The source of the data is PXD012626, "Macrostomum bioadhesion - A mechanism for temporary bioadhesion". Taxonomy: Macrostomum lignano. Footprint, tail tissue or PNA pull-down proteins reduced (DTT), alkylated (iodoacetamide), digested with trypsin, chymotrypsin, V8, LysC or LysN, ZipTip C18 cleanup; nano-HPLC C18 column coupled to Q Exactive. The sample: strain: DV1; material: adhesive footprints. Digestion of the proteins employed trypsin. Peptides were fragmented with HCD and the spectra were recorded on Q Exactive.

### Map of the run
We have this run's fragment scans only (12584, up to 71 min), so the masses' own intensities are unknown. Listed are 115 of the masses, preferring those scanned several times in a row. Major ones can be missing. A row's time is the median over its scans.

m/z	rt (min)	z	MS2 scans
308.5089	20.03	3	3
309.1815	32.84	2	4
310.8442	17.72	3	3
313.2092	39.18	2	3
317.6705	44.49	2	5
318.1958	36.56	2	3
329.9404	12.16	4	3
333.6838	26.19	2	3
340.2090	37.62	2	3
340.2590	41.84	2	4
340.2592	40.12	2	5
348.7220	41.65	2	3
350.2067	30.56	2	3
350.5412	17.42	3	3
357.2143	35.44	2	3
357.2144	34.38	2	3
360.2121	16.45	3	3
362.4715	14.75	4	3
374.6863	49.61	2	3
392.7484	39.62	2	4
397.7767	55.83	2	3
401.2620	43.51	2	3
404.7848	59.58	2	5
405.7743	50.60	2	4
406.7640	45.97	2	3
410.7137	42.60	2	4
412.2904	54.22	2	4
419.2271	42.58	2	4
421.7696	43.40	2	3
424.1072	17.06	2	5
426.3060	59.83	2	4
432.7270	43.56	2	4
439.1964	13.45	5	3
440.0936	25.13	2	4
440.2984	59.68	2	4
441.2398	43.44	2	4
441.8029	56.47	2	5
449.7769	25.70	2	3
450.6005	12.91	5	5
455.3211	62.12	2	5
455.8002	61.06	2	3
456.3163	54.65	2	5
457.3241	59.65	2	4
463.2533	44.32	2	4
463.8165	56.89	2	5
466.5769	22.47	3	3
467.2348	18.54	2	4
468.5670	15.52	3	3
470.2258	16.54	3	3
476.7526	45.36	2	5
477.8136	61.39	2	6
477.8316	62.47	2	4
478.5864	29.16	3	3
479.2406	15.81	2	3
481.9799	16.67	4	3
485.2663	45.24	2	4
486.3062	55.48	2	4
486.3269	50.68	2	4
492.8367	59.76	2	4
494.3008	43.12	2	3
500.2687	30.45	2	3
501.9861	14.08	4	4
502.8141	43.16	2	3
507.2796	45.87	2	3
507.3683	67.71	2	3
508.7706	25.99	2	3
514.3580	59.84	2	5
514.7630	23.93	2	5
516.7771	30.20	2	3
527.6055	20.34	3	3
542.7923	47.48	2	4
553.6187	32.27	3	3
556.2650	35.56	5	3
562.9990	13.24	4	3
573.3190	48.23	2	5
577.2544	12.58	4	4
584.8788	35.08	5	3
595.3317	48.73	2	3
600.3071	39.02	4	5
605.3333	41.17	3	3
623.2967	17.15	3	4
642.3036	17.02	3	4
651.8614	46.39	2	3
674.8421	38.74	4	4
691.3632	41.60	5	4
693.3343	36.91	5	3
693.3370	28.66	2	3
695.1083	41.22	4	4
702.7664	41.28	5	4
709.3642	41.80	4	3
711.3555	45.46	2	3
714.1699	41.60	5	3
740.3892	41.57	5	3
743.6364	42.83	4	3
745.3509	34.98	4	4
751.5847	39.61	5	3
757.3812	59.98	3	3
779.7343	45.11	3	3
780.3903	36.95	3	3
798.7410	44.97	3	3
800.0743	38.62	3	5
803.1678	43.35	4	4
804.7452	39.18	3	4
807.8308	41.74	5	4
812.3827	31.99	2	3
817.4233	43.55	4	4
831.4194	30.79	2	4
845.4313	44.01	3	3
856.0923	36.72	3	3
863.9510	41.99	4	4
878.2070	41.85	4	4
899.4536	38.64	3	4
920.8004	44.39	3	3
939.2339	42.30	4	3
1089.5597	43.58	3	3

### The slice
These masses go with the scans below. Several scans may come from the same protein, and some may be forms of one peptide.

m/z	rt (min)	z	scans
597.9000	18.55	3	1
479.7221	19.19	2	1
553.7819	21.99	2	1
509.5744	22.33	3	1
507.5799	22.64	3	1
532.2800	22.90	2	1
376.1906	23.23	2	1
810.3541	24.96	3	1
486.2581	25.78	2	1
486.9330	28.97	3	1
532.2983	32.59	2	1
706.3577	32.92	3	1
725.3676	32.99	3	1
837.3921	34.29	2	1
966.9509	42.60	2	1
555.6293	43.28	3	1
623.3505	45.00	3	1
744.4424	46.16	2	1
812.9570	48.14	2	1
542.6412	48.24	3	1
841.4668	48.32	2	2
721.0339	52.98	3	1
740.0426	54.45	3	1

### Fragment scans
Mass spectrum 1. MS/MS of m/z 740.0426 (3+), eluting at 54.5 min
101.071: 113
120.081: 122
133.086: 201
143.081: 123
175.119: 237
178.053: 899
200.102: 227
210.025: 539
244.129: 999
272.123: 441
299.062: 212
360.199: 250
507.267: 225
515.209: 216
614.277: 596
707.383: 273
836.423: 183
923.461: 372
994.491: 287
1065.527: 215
Plausible peptides:
#1 [+57.0215]-DVENVVGLAAQAASETVFGQR	65%
#2 D[+57.0215]VENVVGLAAQAASETVFGQR	5%
Positional isomers that this scan does not fully resolve.
Peak labels (first sequence): 175.12 y1 +R | 360.20 y3 +GQ | 507.27 y4 +F | 707.38 y6 +TV | 836.42 y7 +E | 923.46 y8 +S | 994.49 y9 +A | 1065.53 y10 +A | 272.12 b2 +[+57.0215]-DV | 515.21 b4 +EN | 614.28 b5 +V | 244.13 a2 | 143.08 int(AA) | 200.10 int(AQ) | 101.07 Imm-Q | 120.08 Imm-F

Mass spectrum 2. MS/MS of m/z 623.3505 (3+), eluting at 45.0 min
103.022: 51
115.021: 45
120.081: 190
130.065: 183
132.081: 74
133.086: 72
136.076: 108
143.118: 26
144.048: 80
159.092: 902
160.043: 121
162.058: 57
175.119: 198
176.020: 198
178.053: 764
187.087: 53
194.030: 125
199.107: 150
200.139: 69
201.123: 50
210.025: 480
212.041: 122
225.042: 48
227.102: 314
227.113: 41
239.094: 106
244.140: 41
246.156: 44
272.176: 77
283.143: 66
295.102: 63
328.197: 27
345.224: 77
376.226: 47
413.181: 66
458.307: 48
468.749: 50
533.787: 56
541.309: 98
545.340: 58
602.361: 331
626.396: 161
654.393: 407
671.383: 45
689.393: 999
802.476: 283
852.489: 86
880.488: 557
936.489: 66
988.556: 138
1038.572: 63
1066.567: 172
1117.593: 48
Plausible peptides:
#1 SRIPSLPEWLSGSIVAR	99%
Peak labels: 175.12 y1 +R | 246.16 y2 +A | 345.22 y3 +V | 458.31 y4 +I | 545.34 y5 +S | 602.36 y6 +G | 689.39 y7 +S | 802.48 y8 +L | 988.56 y9 +W | 1117.59 y10 +E | 244.14 b2 +SR | 541.31 b5 +IPS | 654.39 b6 +L | 376.23 b7^2 +P | 880.49 b8 +E | 1066.57 b9 +W | 533.79 b9^2 | 328.20 y3-17 | 671.38 y7-18 | 227.11 b2-17 | 626.40 a6 | 852.49 a8 | 1038.57 a9 | 199.11 int(PE-28) | 201.12 int(SL) | 227.10 int(PE) | 413.18 int(PEW) | 159.09 Imm-W

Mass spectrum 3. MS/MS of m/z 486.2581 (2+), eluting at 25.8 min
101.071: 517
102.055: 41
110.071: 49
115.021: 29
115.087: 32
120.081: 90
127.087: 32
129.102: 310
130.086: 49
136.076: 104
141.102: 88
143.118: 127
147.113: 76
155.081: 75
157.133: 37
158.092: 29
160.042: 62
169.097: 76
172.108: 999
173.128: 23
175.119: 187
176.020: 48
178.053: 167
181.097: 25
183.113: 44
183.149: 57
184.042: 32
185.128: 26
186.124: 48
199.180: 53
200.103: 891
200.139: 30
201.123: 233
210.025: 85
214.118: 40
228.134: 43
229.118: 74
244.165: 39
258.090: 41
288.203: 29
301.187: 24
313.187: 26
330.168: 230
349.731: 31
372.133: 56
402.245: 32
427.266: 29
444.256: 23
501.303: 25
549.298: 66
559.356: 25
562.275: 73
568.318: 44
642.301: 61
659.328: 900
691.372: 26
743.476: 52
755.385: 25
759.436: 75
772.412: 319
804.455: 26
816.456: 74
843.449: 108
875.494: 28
Plausible peptides:
#1 [+57.0215]-AALPC[+57.0215]NIR	85%
Peak labels: 175.12 y1 +R | 288.20 y2 +I | 402.25 y3 +N | 562.28 y4 +C[+57.0215] | 659.33 y5 +P | 330.17 y5^2 | 772.41 y6 +L | 843.45 y7 +A | 200.10 b2 +[+57.0215]-AA | 313.19 b3 +L | 158.09 y1-17 | 642.30 y5-17 | 755.39 y6-17 | 101.07 a1 | 172.11 a2 | 157.13 int(AL-28) | 185.13 int(AL) | 200.14 int(NI-28) | 228.13 int(NI) | 258.09 int(PC[+57.0215]) | 372.13 int(PC[+57.0215]N)

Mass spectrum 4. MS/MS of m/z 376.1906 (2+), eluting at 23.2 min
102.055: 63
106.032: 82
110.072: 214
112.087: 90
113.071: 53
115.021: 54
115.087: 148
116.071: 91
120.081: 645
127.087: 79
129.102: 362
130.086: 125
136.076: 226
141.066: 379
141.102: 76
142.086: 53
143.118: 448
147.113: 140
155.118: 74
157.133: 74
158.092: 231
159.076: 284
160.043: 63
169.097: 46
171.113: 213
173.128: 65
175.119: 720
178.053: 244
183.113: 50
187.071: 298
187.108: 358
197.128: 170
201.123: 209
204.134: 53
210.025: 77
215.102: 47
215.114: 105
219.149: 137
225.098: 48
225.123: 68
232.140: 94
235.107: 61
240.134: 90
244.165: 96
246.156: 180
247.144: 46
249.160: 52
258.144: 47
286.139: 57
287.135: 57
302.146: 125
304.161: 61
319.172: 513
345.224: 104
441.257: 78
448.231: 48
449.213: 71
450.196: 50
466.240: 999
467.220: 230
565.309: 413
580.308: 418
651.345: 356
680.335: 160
Plausible peptides:
#1 ADVFSGR	99%
Peak labels: 175.12 y1 +R | 232.14 y2 +G | 319.17 y3 +S | 466.24 y4 +F | 565.31 y5 +V | 680.34 y6 +D | 187.07 b2 +AD | 286.14 b3 +V | 158.09 y1-17 | 215.11 y2-17 | 302.15 y3-17 | 448.23 y4-18 | 449.21 y4-17 | 159.08 a2 | 258.14 a3 | 187.11 int(DV-28) | 215.10 int(DV) | 219.15 int(VF-28) | 235.11 int(FS) | 247.14 int(VF) | 112.09 Imm-R-17 | 120.08 Imm-F

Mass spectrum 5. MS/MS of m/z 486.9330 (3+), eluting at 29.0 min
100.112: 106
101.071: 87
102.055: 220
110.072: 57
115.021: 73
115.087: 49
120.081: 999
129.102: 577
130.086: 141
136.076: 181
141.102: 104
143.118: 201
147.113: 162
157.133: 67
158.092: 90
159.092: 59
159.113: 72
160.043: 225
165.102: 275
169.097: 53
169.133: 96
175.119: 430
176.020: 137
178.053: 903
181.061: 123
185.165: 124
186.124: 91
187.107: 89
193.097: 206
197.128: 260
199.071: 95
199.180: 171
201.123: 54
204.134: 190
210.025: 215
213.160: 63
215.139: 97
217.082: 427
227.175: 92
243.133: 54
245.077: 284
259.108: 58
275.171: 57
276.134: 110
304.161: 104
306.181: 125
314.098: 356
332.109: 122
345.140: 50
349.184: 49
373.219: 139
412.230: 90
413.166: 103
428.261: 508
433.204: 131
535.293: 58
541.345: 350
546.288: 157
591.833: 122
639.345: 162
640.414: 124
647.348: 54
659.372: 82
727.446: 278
Plausible peptides:
#1 FQLANVRPEGAAGK at M+1	85%
Peak labels: 147.11 y1 +K | 204.13 y2 +G | 275.17 y3 +A | 535.29 y11^2 | 591.83 y12^2 +L | 276.13 b2 +FQ | 129.10 y1-18 | 130.09 y1-17 | 186.12 y2-18 | 187.11 y2-17 | 259.11 b2-17 | 101.07 Imm-Q | 102.06 Imm-E | 120.08 Imm-F

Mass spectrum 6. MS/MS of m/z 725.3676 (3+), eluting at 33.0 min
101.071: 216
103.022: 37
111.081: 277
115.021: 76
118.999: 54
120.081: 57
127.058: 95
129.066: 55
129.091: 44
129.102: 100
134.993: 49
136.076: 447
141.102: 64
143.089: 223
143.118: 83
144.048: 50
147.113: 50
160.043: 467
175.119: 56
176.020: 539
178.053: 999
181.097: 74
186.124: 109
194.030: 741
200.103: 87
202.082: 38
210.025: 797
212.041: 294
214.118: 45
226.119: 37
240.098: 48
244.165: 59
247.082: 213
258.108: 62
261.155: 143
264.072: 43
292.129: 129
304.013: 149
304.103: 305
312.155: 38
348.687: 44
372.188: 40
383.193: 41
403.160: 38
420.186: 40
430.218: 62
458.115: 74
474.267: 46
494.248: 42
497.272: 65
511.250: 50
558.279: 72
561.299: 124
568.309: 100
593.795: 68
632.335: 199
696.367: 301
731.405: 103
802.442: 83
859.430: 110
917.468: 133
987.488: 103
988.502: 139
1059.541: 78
Plausible peptides:
#1 [+57.0215]-KPDVAQYQQAADAVASNVNK	75%
#2 K[+57.0215]PDVAQYQQAADAVASNVNK	10%
Positional isomers that this scan does not fully resolve.
Peak labels (first sequence): 147.11 y1 +K | 261.16 y2 +N | 474.27 y4 +NV | 561.30 y5 +S | 632.34 y6 +A | 731.41 y7 +V | 802.44 y8 +A | 917.47 y9 +D | 988.50 y10 +A | 1059.54 y11 +A | 186.12 b1 +[+57.0215]-K | 497.27 b4 +PDV | 568.31 b5 +A | 696.37 b6 +Q | 348.69 b6^2 | 859.43 b7 +Y | 430.22 b7^2 | 987.49 b8 +Q | 494.25 b8^2 | 558.28 b9^2 +Q | 593.80 b10^2 +A | 129.10 y1-18 | 258.11 int(AAD) | 312.16 int(PDV) | 372.19 int(VASN) | 383.19 int(PDVA) | 420.19 int(QYQ) | 511.25 int(PDVAQ) | 101.07 Imm-Q | 136.08 Imm-Y

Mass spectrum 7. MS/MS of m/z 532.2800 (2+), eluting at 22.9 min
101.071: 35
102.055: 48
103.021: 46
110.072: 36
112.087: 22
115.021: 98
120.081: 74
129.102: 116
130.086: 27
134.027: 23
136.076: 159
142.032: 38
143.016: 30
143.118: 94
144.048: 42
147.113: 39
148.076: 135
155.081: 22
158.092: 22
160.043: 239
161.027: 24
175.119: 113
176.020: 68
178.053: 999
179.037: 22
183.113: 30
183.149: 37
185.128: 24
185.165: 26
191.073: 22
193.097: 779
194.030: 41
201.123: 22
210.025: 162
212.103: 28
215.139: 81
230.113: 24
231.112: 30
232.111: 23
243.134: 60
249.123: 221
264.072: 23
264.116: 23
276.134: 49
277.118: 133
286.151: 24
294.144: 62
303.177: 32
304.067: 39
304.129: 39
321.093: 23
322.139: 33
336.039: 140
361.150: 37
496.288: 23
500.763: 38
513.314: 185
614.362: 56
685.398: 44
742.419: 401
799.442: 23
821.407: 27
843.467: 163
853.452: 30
Plausible peptides:
#1 [+57.0215]-YTGATPIAGR	85%
Peak labels: 175.12 y1 +R | 303.18 y3 +AG | 513.31 y5 +PI | 614.36 y6 +T | 685.40 y7 +A | 742.42 y8 +G | 843.47 y9 +T | 322.14 b2 +[+57.0215]-YT | 158.09 y1-17 | 286.15 y3-17 | 496.29 y5-17 | 304.13 b2-18 | 361.15 b3-18 | 193.10 a1 | 294.14 a2 | 212.10 int(TGA-18) | 230.11 int(TGA) | 112.09 Imm-R-17 | 136.08 Imm-Y

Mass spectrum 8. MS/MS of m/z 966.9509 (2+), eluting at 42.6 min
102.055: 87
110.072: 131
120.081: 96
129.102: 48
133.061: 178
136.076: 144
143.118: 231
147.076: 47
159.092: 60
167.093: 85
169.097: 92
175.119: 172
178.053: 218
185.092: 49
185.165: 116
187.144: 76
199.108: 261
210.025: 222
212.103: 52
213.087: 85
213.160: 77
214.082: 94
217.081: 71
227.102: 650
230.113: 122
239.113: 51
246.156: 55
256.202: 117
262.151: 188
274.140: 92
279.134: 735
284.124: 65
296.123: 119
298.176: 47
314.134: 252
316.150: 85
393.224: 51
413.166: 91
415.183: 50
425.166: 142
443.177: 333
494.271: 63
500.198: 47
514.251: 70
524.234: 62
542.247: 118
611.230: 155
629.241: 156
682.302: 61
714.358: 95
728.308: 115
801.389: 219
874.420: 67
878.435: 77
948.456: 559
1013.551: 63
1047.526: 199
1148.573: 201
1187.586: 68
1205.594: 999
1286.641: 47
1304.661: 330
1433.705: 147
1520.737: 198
Plausible peptides:
#1 ADPESEVGTVFSGYTFAR	99%
Peak labels: 175.12 y1 +R | 246.16 y2 +A | 393.22 y3 +F | 494.27 y4 +T | 714.36 y6 +GY | 801.39 y7 +S | 948.46 y8 +F | 1047.53 y9 +V | 1148.57 y10 +T | 1205.59 y11 +G | 1304.66 y12 +V | 1433.71 y13 +E | 1520.74 y14 +S | 284.12 b3 +ADP | 413.17 b4 +E | 500.20 b5 +S | 629.24 b6 +E | 728.31 b7 +V | 1187.59 y11-18 | 1286.64 y12-18 | 611.23 b6-18 | 185.09 int(DP-28) | 199.11 int(PE-28) | 213.09 int(DP) | 217.08 int(ES) | 227.10 int(PE) | 296.12 int(PES-18) | 314.13 int(PES) | 316.15 int(SEV) | 443.18 int(PESE) | 542.25 int(PESEV) | 102.06 Imm-E | 120.08 Imm-F | 136.08 Imm-Y

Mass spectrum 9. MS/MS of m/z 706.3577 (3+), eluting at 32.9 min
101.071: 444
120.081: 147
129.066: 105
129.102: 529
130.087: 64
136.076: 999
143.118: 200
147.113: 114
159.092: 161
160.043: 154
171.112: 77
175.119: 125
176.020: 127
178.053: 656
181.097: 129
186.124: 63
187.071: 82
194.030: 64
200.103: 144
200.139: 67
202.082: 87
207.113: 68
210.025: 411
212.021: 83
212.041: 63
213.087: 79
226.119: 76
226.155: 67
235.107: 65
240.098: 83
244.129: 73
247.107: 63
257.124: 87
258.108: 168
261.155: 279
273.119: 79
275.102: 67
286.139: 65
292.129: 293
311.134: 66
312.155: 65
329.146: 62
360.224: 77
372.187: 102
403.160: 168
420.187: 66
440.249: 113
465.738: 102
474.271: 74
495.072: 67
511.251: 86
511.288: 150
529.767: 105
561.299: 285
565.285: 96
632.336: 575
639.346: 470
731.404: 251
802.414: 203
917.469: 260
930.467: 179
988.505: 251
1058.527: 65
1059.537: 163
Plausible peptides:
#1 KPDVAQYQQAADAVASNVNK	99%
Peak labels: 147.11 y1 +K | 261.16 y2 +N | 360.22 y3 +V | 474.27 y4 +N | 561.30 y5 +S | 632.34 y6 +A | 731.40 y7 +V | 917.47 y9 +DA | 988.51 y10 +A | 1059.54 y11 +A | 226.16 b2 +KP | 440.25 b4 +DV | 511.29 b5 +A | 639.35 b6 +Q | 802.41 b7 +Y | 930.47 b8 +Q | 465.74 b8^2 | 1058.53 b9 +Q | 529.77 b9^2 | 565.29 b10^2 +A | 129.10 y1-18 | 130.09 y1-17 | 244.13 y2-17 | 143.12 int(VA-28) | 171.11 int(VA) | 187.07 int(AD) | 200.10 int(AQ) | 202.08 int(SN) | 213.09 int(PD) | 257.12 int(QQ) | 258.11 int(AAD) | 273.12 int(ASN) | 286.14 int(DVA) | 292.13 int(QY) | 312.16 int(PDV) | 329.15 int(AADA) | 372.19 int(VASN) | 420.19 int(QYQ) | 511.25 int(PDVAQ) | 101.07 Imm-Q | 136.08 Imm-Y

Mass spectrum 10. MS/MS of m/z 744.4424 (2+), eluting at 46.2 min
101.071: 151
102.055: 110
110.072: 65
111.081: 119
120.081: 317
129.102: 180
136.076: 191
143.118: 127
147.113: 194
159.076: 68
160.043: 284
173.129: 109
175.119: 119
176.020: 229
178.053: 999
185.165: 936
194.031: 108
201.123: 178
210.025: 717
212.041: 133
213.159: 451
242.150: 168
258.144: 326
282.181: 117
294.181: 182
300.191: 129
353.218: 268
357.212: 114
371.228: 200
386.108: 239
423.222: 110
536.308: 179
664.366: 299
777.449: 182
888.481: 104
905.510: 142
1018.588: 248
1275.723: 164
Plausible peptides:
#1 VISAVLQLGAIEFK	99%
Peak labels: 147.11 y1 +K | 294.18 y2 +F | 423.22 y3 +E | 536.31 y4 +I | 664.37 y6 +GA | 777.45 y7 +L | 905.51 y8 +Q | 1018.59 y9 +L | 1275.72 y12 +SAV | 213.16 b2 +VI | 300.19 b3 +S | 371.23 b4 +A | 129.10 y1-18 | 888.48 y8-17 | 282.18 b3-18 | 353.22 b4-18 | 185.17 a2 | 159.08 int(SA) | 173.13 int(IS-28) | 201.12 int(IS) | 242.15 int(LQ) | 258.14 int(SAV) | 101.07 Imm-Q | 102.06 Imm-E | 120.08 Imm-F

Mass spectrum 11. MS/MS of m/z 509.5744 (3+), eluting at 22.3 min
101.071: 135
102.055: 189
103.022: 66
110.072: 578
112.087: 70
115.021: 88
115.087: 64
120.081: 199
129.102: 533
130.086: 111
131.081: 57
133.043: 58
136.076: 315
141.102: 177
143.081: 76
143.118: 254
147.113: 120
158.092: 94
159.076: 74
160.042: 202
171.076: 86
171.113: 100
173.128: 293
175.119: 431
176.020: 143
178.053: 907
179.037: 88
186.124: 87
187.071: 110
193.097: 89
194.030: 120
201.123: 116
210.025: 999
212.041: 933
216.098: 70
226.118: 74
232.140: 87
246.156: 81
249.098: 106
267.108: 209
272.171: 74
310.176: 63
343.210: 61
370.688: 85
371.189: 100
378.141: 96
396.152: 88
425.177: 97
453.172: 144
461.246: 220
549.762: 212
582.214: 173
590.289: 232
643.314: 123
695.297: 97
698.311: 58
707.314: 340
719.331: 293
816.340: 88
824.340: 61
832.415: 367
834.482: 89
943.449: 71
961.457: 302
Plausible peptides:
#1 IGEEHELEESQAR	99%
Peak labels: 175.12 y1 +R | 246.16 y2 +A | 461.25 y4 +SQ | 590.29 y5 +E | 719.33 y6 +E | 832.42 y7 +L | 961.46 y8 +E | 549.76 y9^2 +H | 707.31 y12^2 +GEE | 171.11 b2 +IG | 695.30 b6 | 158.09 y1-17 | 943.45 y8-18 | 698.31 y12-18^2 | 143.12 a2 | 378.14 int(EEH-18) | 396.15 int(EEH) | 453.17 int(GEEH) | 101.07 Imm-Q | 102.06 Imm-E | 110.07 Imm-H | 112.09 Imm-R-17

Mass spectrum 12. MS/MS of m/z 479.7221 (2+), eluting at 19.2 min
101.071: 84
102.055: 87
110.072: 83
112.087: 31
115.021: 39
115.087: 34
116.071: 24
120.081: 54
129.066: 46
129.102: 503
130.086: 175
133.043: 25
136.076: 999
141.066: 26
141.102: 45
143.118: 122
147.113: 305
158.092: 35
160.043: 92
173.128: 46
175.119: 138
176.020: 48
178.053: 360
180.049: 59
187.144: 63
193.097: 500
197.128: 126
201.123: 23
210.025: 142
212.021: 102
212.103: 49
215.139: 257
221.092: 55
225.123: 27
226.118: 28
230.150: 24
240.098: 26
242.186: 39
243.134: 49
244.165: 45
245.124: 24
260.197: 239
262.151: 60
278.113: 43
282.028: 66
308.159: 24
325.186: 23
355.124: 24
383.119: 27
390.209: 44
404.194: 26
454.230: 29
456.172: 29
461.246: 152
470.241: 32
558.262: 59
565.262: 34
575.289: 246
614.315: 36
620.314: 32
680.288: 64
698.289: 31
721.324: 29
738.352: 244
Plausible peptides:
#1 GYYNAQSR	99%
Peak labels: 175.12 y1 +R | 262.15 y2 +S | 390.21 y3 +Q | 461.25 y4 +A | 575.29 y5 +N | 738.35 y6 +Y | 221.09 b2 +GY | 158.09 y1-17 | 245.12 y2-17 | 558.26 y5-17 | 721.32 y6-17 | 193.10 a2 | 101.07 Imm-Q | 112.09 Imm-R-17 | 136.08 Imm-Y

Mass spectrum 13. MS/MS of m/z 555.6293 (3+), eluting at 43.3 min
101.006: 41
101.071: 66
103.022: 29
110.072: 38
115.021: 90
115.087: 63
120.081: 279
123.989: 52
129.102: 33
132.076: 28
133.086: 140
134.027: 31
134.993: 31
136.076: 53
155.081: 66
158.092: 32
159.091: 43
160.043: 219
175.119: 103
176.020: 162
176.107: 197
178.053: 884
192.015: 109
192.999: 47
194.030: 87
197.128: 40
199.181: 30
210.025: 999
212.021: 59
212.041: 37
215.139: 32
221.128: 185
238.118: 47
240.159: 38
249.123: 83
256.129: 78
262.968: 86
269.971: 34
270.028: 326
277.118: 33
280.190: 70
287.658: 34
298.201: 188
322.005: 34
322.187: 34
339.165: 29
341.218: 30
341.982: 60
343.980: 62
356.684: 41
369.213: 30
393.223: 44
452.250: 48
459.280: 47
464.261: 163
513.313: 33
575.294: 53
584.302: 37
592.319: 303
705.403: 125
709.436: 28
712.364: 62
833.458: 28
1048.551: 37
Plausible peptides:
#1 FTPGTLTNQIQAAFR	99%
Peak labels: 175.12 y1 +R | 322.19 y2 +F | 393.22 y3 +A | 464.26 y4 +A | 592.32 y5 +Q | 705.40 y6 +I | 833.46 y7 +Q | 1048.55 y9 +TN | 249.12 b2 +FT | 158.09 y1-17 | 575.29 y5-17 | 221.13 a2 | 238.12 int(TPG-18) | 256.13 int(TPG) | 369.21 int(PGTL) | 584.30 int(PGTLTN) | 101.07 Imm-Q | 120.08 Imm-F

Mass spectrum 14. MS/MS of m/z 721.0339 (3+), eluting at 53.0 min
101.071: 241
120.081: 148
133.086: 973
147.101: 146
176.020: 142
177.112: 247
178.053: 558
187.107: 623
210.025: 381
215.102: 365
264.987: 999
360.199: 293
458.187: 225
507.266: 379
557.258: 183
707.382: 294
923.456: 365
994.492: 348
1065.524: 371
Plausible peptides:
#1 DVENVVGLAAQAASETVFGQR	90%
Peak labels: 360.20 y3 +GQR | 507.27 y4 +F | 707.38 y6 +TV | 923.46 y8 +SE | 994.49 y9 +A | 1065.52 y10 +A | 215.10 b2 +DV | 458.19 b4 +EN | 557.26 b5 +V | 187.11 a2 | 101.07 Imm-Q | 120.08 Imm-F

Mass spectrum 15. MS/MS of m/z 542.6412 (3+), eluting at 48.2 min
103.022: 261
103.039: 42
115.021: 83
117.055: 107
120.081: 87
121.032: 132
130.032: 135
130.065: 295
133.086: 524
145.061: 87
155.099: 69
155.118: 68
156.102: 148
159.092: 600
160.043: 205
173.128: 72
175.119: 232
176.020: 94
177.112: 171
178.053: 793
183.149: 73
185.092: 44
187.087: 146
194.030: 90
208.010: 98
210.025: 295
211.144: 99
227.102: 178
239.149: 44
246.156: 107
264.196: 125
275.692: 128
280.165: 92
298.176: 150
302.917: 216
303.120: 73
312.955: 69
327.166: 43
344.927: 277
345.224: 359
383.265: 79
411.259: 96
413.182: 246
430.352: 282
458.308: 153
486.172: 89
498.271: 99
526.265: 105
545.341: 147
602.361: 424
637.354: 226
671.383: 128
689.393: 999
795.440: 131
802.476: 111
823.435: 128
Plausible peptides:
#1 IPSLPEWLSGSIVAR at M+1	99%
Peak labels: 175.12 y1 +R | 246.16 y2 +A | 345.22 y3 +V | 458.31 y4 +I | 545.34 y5 +S | 602.36 y6 +G | 689.39 y7 +S | 802.48 y8 +L | 211.14 b2 +IP | 298.18 b3 +S | 411.26 b4 +L | 637.35 b6 +PE | 823.44 b7 +W | 671.38 y7-18 | 280.17 b3-18 | 183.15 a2 | 383.27 a4 | 795.44 a7 | 413.18 int(PEW) | 526.27 int(LPEW) | 159.09 Imm-W

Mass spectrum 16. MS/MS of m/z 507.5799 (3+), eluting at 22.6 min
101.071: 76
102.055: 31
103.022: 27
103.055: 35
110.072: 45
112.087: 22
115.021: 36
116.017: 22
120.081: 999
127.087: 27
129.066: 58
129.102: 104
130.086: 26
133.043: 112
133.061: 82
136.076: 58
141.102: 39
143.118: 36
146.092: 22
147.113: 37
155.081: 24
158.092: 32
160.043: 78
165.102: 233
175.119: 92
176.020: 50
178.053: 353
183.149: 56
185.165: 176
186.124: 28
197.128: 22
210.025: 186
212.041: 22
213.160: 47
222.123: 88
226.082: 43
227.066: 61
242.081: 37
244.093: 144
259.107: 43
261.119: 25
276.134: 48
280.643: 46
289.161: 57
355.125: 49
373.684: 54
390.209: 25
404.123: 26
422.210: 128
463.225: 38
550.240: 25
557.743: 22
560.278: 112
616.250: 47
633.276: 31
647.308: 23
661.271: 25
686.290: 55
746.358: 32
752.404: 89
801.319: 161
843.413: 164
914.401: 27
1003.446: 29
Plausible peptides:
#1 [+57.0215]-KC[+57.0215]PVGQFSPGSGSR	20%
#2 K[+57.0215]C[+57.0215]PVGQFSPGSGSR	5%
Positional isomers that this scan does not fully resolve.
Peak labels (first sequence): 175.12 y1 +R | 463.23 y5 | 560.28 y6 +P | 280.64 y6^2 | 647.31 y7 +S | 186.12 b1 +[+57.0215]-K | 158.09 y1-17 | 101.07 Imm-Q | 112.09 Imm-R-17 | 120.08 Imm-F | 133.04 Imm-C(cam)

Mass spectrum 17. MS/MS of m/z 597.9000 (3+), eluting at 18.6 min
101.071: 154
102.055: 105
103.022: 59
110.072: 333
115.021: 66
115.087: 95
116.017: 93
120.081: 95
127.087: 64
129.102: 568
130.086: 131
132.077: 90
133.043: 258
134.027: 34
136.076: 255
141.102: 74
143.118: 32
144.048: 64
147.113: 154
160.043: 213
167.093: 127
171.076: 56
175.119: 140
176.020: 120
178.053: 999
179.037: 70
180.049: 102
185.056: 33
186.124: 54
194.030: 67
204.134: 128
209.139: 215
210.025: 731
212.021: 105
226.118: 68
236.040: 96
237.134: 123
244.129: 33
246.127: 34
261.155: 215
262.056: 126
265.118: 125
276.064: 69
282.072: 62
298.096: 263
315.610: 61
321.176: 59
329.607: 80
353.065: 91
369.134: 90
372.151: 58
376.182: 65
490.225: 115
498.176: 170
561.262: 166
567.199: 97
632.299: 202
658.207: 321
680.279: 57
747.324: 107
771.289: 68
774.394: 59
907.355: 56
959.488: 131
Plausible peptides:
#1 C[+57.0215]HAEC[+57.0215]INC[+57.0215]DAANDNK	99%
Peak labels: 147.11 y1 +K | 261.16 y2 +N | 376.18 y3 +D | 490.23 y4 +N | 561.26 y5 +A | 632.30 y6 +A | 747.32 y7 +D | 907.36 y8 +C[+57.0215] | 298.10 b2 +C[+57.0215]H | 369.13 b3 +A | 498.18 b4 +E | 658.21 b5 +C[+57.0215] | 329.61 b5^2 | 771.29 b6 +I | 129.10 y1-18 | 130.09 y1-17 | 244.13 y2-17 | 133.04 a1 | 372.15 int(DAAN) | 102.06 Imm-E | 110.07 Imm-H

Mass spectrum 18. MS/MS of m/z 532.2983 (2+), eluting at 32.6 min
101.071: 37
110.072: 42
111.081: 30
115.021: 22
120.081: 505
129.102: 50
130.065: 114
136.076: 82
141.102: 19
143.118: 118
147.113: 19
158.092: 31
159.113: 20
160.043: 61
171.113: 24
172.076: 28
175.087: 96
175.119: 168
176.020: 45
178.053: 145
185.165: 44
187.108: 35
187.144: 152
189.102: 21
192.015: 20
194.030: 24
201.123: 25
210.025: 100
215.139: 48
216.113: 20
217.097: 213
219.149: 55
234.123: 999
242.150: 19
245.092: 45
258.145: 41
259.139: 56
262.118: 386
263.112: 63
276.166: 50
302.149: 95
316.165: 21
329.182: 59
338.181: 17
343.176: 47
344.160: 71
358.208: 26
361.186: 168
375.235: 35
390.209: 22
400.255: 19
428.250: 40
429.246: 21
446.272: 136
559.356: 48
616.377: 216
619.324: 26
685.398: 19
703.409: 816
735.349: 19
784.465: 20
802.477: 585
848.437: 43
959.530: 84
Plausible peptides:
#1 NFVSGIAVTR	99%
Peak labels: 175.12 y1 +R | 276.17 y2 +T | 375.24 y3 +V | 446.27 y4 +A | 559.36 y5 +I | 616.38 y6 +G | 703.41 y7 +S | 802.48 y8 +V | 262.12 b2 +NF | 361.19 b3 +V | 158.09 y1-17 | 259.14 y2-17 | 358.21 y3-17 | 429.25 y4-17 | 685.40 y7-18 | 784.47 y8-18 | 245.09 b2-17 | 343.18 b3-18 | 344.16 b3-17 | 234.12 a2 | 143.12 int(GI-28) | 159.11 int(VS-28) | 171.11 int(GI) | 187.11 int(VS) | 201.12 int(VT) | 242.15 int(GIA) | 258.15 int(SGI) | 329.18 int(SGIA) | 120.08 Imm-F

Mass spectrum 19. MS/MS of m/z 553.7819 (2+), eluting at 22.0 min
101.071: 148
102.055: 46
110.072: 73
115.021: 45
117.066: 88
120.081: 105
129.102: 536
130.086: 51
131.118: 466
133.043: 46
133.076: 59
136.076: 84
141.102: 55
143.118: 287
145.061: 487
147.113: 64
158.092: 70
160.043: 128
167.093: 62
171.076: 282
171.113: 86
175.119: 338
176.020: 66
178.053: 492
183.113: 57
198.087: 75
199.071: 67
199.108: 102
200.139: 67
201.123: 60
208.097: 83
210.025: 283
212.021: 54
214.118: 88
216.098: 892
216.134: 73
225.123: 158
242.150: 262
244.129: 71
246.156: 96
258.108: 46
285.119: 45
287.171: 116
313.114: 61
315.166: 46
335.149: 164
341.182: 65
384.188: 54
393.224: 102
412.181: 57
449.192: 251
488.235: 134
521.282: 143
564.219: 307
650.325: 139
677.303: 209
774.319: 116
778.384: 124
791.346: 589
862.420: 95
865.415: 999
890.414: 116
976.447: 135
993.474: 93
Plausible peptides:
#1 IQSQEQFAR	99%
Peak labels: 175.12 y1 +R | 246.16 y2 +A | 393.22 y3 +F | 521.28 y4 +Q | 650.33 y5 +E | 778.38 y6 +Q | 865.42 y7 +S | 993.47 y8 +Q | 242.15 b2 +IQ | 158.09 y1-17 | 976.45 y8-17 | 488.24 y8-18^2 | 225.12 b2-17 | 101.07 Imm-Q | 102.06 Imm-E | 120.08 Imm-F

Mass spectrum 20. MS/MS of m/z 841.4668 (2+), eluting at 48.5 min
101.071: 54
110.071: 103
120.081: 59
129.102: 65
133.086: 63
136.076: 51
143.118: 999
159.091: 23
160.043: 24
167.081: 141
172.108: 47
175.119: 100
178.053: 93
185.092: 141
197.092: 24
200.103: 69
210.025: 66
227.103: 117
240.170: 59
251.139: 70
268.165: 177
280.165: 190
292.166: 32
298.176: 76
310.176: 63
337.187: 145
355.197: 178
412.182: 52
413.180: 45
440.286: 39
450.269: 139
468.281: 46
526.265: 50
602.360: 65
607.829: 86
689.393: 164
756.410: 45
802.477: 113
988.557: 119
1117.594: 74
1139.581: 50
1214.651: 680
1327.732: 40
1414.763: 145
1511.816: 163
Compared with scan 2, this peptide measures about 186.11 Da lighter. Shared peaks include that scan's y1, y6, y7, y8, y9 and y10. Moved by the same mass: scan 2's b5 to 355.20 (b3 here), b6 to 468.28 (b4 here).
Plausible peptides:
#1 [+57.0215]-IPSLPEWLSGSIVAR	80%
Peak labels: 175.12 y1 +R | 602.36 y6 | 689.39 y7 +S | 802.48 y8 +L | 988.56 y9 +W | 1117.59 y10 +E | 1214.65 y11 +P | 607.83 y11^2 | 1327.73 y12 +L | 1414.76 y13 +S | 1511.82 y14 +P | 756.41 y14^2 | 268.17 b2 +[+57.0215]-IP | 355.20 b3 +S | 468.28 b4 +L | 337.19 b3-18 | 450.27 b4-18 | 143.12 a1 | 240.17 a2 | 440.29 a4 | 167.08 int(PS-18) | 185.09 int(PS) | 227.10 int(PE) | 280.17 int(PSL-18) | 298.18 int(PSL) | 413.18 int(PEW) | 526.27 int(LPEW) | 159.09 Imm-W

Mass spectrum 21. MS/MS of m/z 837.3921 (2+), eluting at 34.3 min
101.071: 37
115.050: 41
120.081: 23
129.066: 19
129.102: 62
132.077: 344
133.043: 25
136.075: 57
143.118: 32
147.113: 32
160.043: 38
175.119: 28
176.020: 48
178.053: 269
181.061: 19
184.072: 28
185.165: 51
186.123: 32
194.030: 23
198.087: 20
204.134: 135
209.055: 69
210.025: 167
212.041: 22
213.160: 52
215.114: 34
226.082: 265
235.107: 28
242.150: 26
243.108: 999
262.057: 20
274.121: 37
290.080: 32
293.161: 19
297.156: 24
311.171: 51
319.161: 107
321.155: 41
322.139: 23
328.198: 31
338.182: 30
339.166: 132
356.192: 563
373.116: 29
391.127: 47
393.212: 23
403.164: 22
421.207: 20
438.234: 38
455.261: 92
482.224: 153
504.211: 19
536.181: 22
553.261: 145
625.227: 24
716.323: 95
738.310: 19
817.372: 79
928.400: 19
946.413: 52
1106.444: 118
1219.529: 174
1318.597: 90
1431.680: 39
Plausible peptides:
#1 NQLVLC[+57.0215]ETYAYDGK	99%
Peak labels: 147.11 y1 +K | 204.13 y2 +G | 319.16 y3 +D | 482.22 y4 +Y | 553.26 y5 +A | 716.32 y6 +Y | 817.37 y7 +T | 946.41 y8 +E | 1106.44 y9 +C[+57.0215] | 1219.53 y10 +L | 1318.60 y11 +V | 1431.68 y12 +L | 243.11 b2 +NQ | 356.19 b3 +L | 455.26 b4 +V | 129.10 y1-18 | 186.12 y2-18 | 928.40 y8-18 | 226.08 b2-17 | 338.18 b3-18 | 339.17 b3-17 | 438.23 b4-17 | 215.11 a2 | 328.20 a3 | 185.17 int(LV-28) | 213.16 int(LV) | 235.11 int(YA) | 242.15 int(QL) | 274.12 int(LC[+57.0215]) | 290.08 int(C[+57.0215]E) | 373.12 int(C[+57.0215]ET-18) | 391.13 int(C[+57.0215]ET) | 403.16 int(LC[+57.0215]E) | 504.21 int(LC[+57.0215]ET) | 101.07 Imm-Q | 133.04 Imm-C(cam) | 136.08 Imm-Y

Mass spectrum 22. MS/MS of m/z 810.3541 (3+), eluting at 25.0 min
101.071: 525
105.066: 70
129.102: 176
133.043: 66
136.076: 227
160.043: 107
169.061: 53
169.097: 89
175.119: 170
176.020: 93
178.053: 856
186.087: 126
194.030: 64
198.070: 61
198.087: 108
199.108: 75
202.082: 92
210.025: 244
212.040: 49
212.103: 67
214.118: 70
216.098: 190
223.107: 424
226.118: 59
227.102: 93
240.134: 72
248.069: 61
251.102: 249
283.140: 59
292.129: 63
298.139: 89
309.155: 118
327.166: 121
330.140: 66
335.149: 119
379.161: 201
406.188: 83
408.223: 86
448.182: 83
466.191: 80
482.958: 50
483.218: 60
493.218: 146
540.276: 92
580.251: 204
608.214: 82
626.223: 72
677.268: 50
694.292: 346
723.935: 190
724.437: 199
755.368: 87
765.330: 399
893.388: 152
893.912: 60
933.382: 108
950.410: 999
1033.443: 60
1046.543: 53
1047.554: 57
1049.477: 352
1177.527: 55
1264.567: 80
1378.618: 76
Plausible peptides:
#1 SYQSC[+57.0215]PAGTVNSQVGQANSSAC[+57.0215]R	99%
Peak labels: 175.12 y1 +R | 335.15 y2 +C[+57.0215] | 406.19 y3 +A | 493.22 y4 +S | 580.25 y5 +S | 694.29 y6 +N | 765.33 y7 +A | 893.39 y8 +Q | 950.41 y9 +G | 1049.48 y10 +V | 1177.53 y11 +Q | 1264.57 y12 +S | 1378.62 y13 +N | 251.10 b2 +SY | 379.16 b3 +Q | 466.19 b4 +S | 626.22 b5 +C[+57.0215] | 677.27 y6-17 | 933.38 y9-17 | 893.91 y18-17^2 | 448.18 b4-18 | 608.21 b5-18 | 1033.44 b10-18 | 223.11 a2 | 169.10 int(PA) | 186.09 int(GQ) | 198.09 int(QS-18) | 202.08 int(NS) | 214.12 int(VN) | 216.10 int(QS) | 226.12 int(PAG) | 248.07 int(SC[+57.0215]) | 292.13 int(YQ) | 327.17 int(PAGT) | 330.14 int(NSQ) | 540.28 int(PAGTVN) | 101.07 Imm-Q | 133.04 Imm-C(cam) | 136.08 Imm-Y

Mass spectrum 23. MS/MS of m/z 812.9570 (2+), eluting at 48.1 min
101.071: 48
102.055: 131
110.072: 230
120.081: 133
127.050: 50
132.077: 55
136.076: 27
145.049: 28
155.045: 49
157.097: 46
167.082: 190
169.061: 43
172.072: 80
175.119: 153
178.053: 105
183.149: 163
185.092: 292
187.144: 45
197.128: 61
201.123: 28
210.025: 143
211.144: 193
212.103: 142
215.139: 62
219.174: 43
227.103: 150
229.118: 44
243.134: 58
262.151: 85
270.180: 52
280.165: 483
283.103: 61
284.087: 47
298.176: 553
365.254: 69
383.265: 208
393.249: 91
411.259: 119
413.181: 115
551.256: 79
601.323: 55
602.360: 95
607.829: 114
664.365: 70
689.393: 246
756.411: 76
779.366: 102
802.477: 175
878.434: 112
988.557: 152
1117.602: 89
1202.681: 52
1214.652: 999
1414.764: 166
Relative to scan 2, this peptide measures about 243.13 Da lighter. Recurring here: scan 2's y1, y6, y7, y8, y9 and y10. Shifted by that mass: scan 2's b5 to 298.18 (b3 here), b6 to 411.26 (b4 here).
Plausible peptides:
#1 IPSLPEWLSGSIVAR	99%
Peak labels: 175.12 y1 +R | 602.36 y6 | 689.39 y7 +S | 802.48 y8 +L | 988.56 y9 +W | 1117.60 y10 +E | 1214.65 y11 +P | 607.83 y11^2 | 664.37 y12^2 +L | 1414.76 y13 +S | 756.41 y14^2 +P | 211.14 b2 +IP | 298.18 b3 +S | 411.26 b4 +L | 280.17 b3-18 | 393.25 b4-18 | 183.15 a2 | 270.18 a3 | 383.27 a4 | 157.10 int(PS-28) | 167.08 int(PS-18) | 185.09 int(PS) | 201.12 int(SL) | 227.10 int(PE) | 413.18 int(PEW) | 102.06 Imm-E

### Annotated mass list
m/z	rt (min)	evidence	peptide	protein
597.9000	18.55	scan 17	C[+57.0215]HAEC[+57.0215]INC[+57.0215]DAANDNK	MACPF domain-containing protein (A0A267E1U5)
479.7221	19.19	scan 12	GYYNAQSR	MACPF domain-containing protein (A0A267E1U5)
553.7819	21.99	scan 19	IQSQEQFAR	MACPF domain-containing protein (A0A267E1U5)
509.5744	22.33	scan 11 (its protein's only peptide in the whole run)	IGEEHELEESQAR	Outer dynein arm-docking complex subunit 4 (A0A267FH50) (rests on one peptide)
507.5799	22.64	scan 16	[+57.0215]-KC[+57.0215]PVGQFSPGSGSR (only a guess)	MACPF domain-containing protein (A0A267E1U5), if the peptide is right
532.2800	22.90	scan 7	[+57.0215]-YTGATPIAGR	40S ribosomal protein SA (A0A267G4W3)
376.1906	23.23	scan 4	ADVFSGR	MACPF domain-containing protein (A0A267E1U5)
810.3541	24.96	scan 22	SYQSC[+57.0215]PAGTVNSQVGQANSSAC[+57.0215]R	MACPF domain-containing protein (A0A267E1U5)
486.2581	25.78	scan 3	[+57.0215]-AALPC[+57.0215]NIR	MACPF domain-containing protein (A0A267E1U5)
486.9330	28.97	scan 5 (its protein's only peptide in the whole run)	FQLANVRPEGAAGK at M+1	Uncharacterized protein (A0A267ENM9) (rests on one peptide)
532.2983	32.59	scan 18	NFVSGIAVTR	a variant or close relative of MACPF domain-containing protein (A0A267E1U5)
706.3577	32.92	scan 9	KPDVAQYQQAADAVASNVNK	MACPF domain-containing protein (A0A267E1U5)
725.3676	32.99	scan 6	[+57.0215]-KPDVAQYQQAADAVASNVNK (site uncertain)	MACPF domain-containing protein (A0A267E1U5)
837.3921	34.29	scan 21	NQLVLC[+57.0215]ETYAYDGK	Glutamine synthetase (A0A1I8GI57)
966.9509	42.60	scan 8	ADPESEVGTVFSGYTFAR	MACPF domain-containing protein (A0A267E1U5)
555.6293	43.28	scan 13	FTPGTLTNQIQAAFR	40S ribosomal protein SA (A0A267G4W3)
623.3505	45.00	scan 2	SRIPSLPEWLSGSIVAR	MACPF domain-containing protein (A0A267E1U5)
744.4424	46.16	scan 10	VISAVLQLGAIEFK	Paramyosin (A0A1I8G101)
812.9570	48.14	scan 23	IPSLPEWLSGSIVAR	MACPF domain-containing protein (A0A267E1U5)
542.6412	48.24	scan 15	IPSLPEWLSGSIVAR at M+1	MACPF domain-containing protein (A0A267E1U5)
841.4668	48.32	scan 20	[+57.0215]-IPSLPEWLSGSIVAR (uncertain)	MACPF domain-containing protein (A0A267E1U5), if the peptide is right
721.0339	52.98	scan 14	DVENVVGLAAQAASETVFGQR	Paramyosin (A0A1I8G101)
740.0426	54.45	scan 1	[+57.0215]-DVENVVGLAAQAASETVFGQR (uncertain)	Paramyosin (A0A1I8G101), if the peptide is right

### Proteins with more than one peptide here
- Scans 2, 3, 4, 6, 8, 9, 12, 15, 17, 18, 19, 22 and 23: 11 peptides of MACPF domain-containing protein (BOX15_Mlig022132g2, A0A267E1U5) or of its close relatives. Scans 16 and 20 may belong here too.
- Scans 7 and 13: 2 peptides of 40S ribosomal protein SA (BOX15_Mlig029035g3, A0A267G4W3). These scans cover residues 96-120 of its 291 residues.
- Scans 10 and 14: 2 peptides of Paramyosin (A0A1I8G101). These scans cover residues 375-388 and 653-673 of its 1987 residues. Scan 1 may belong here too.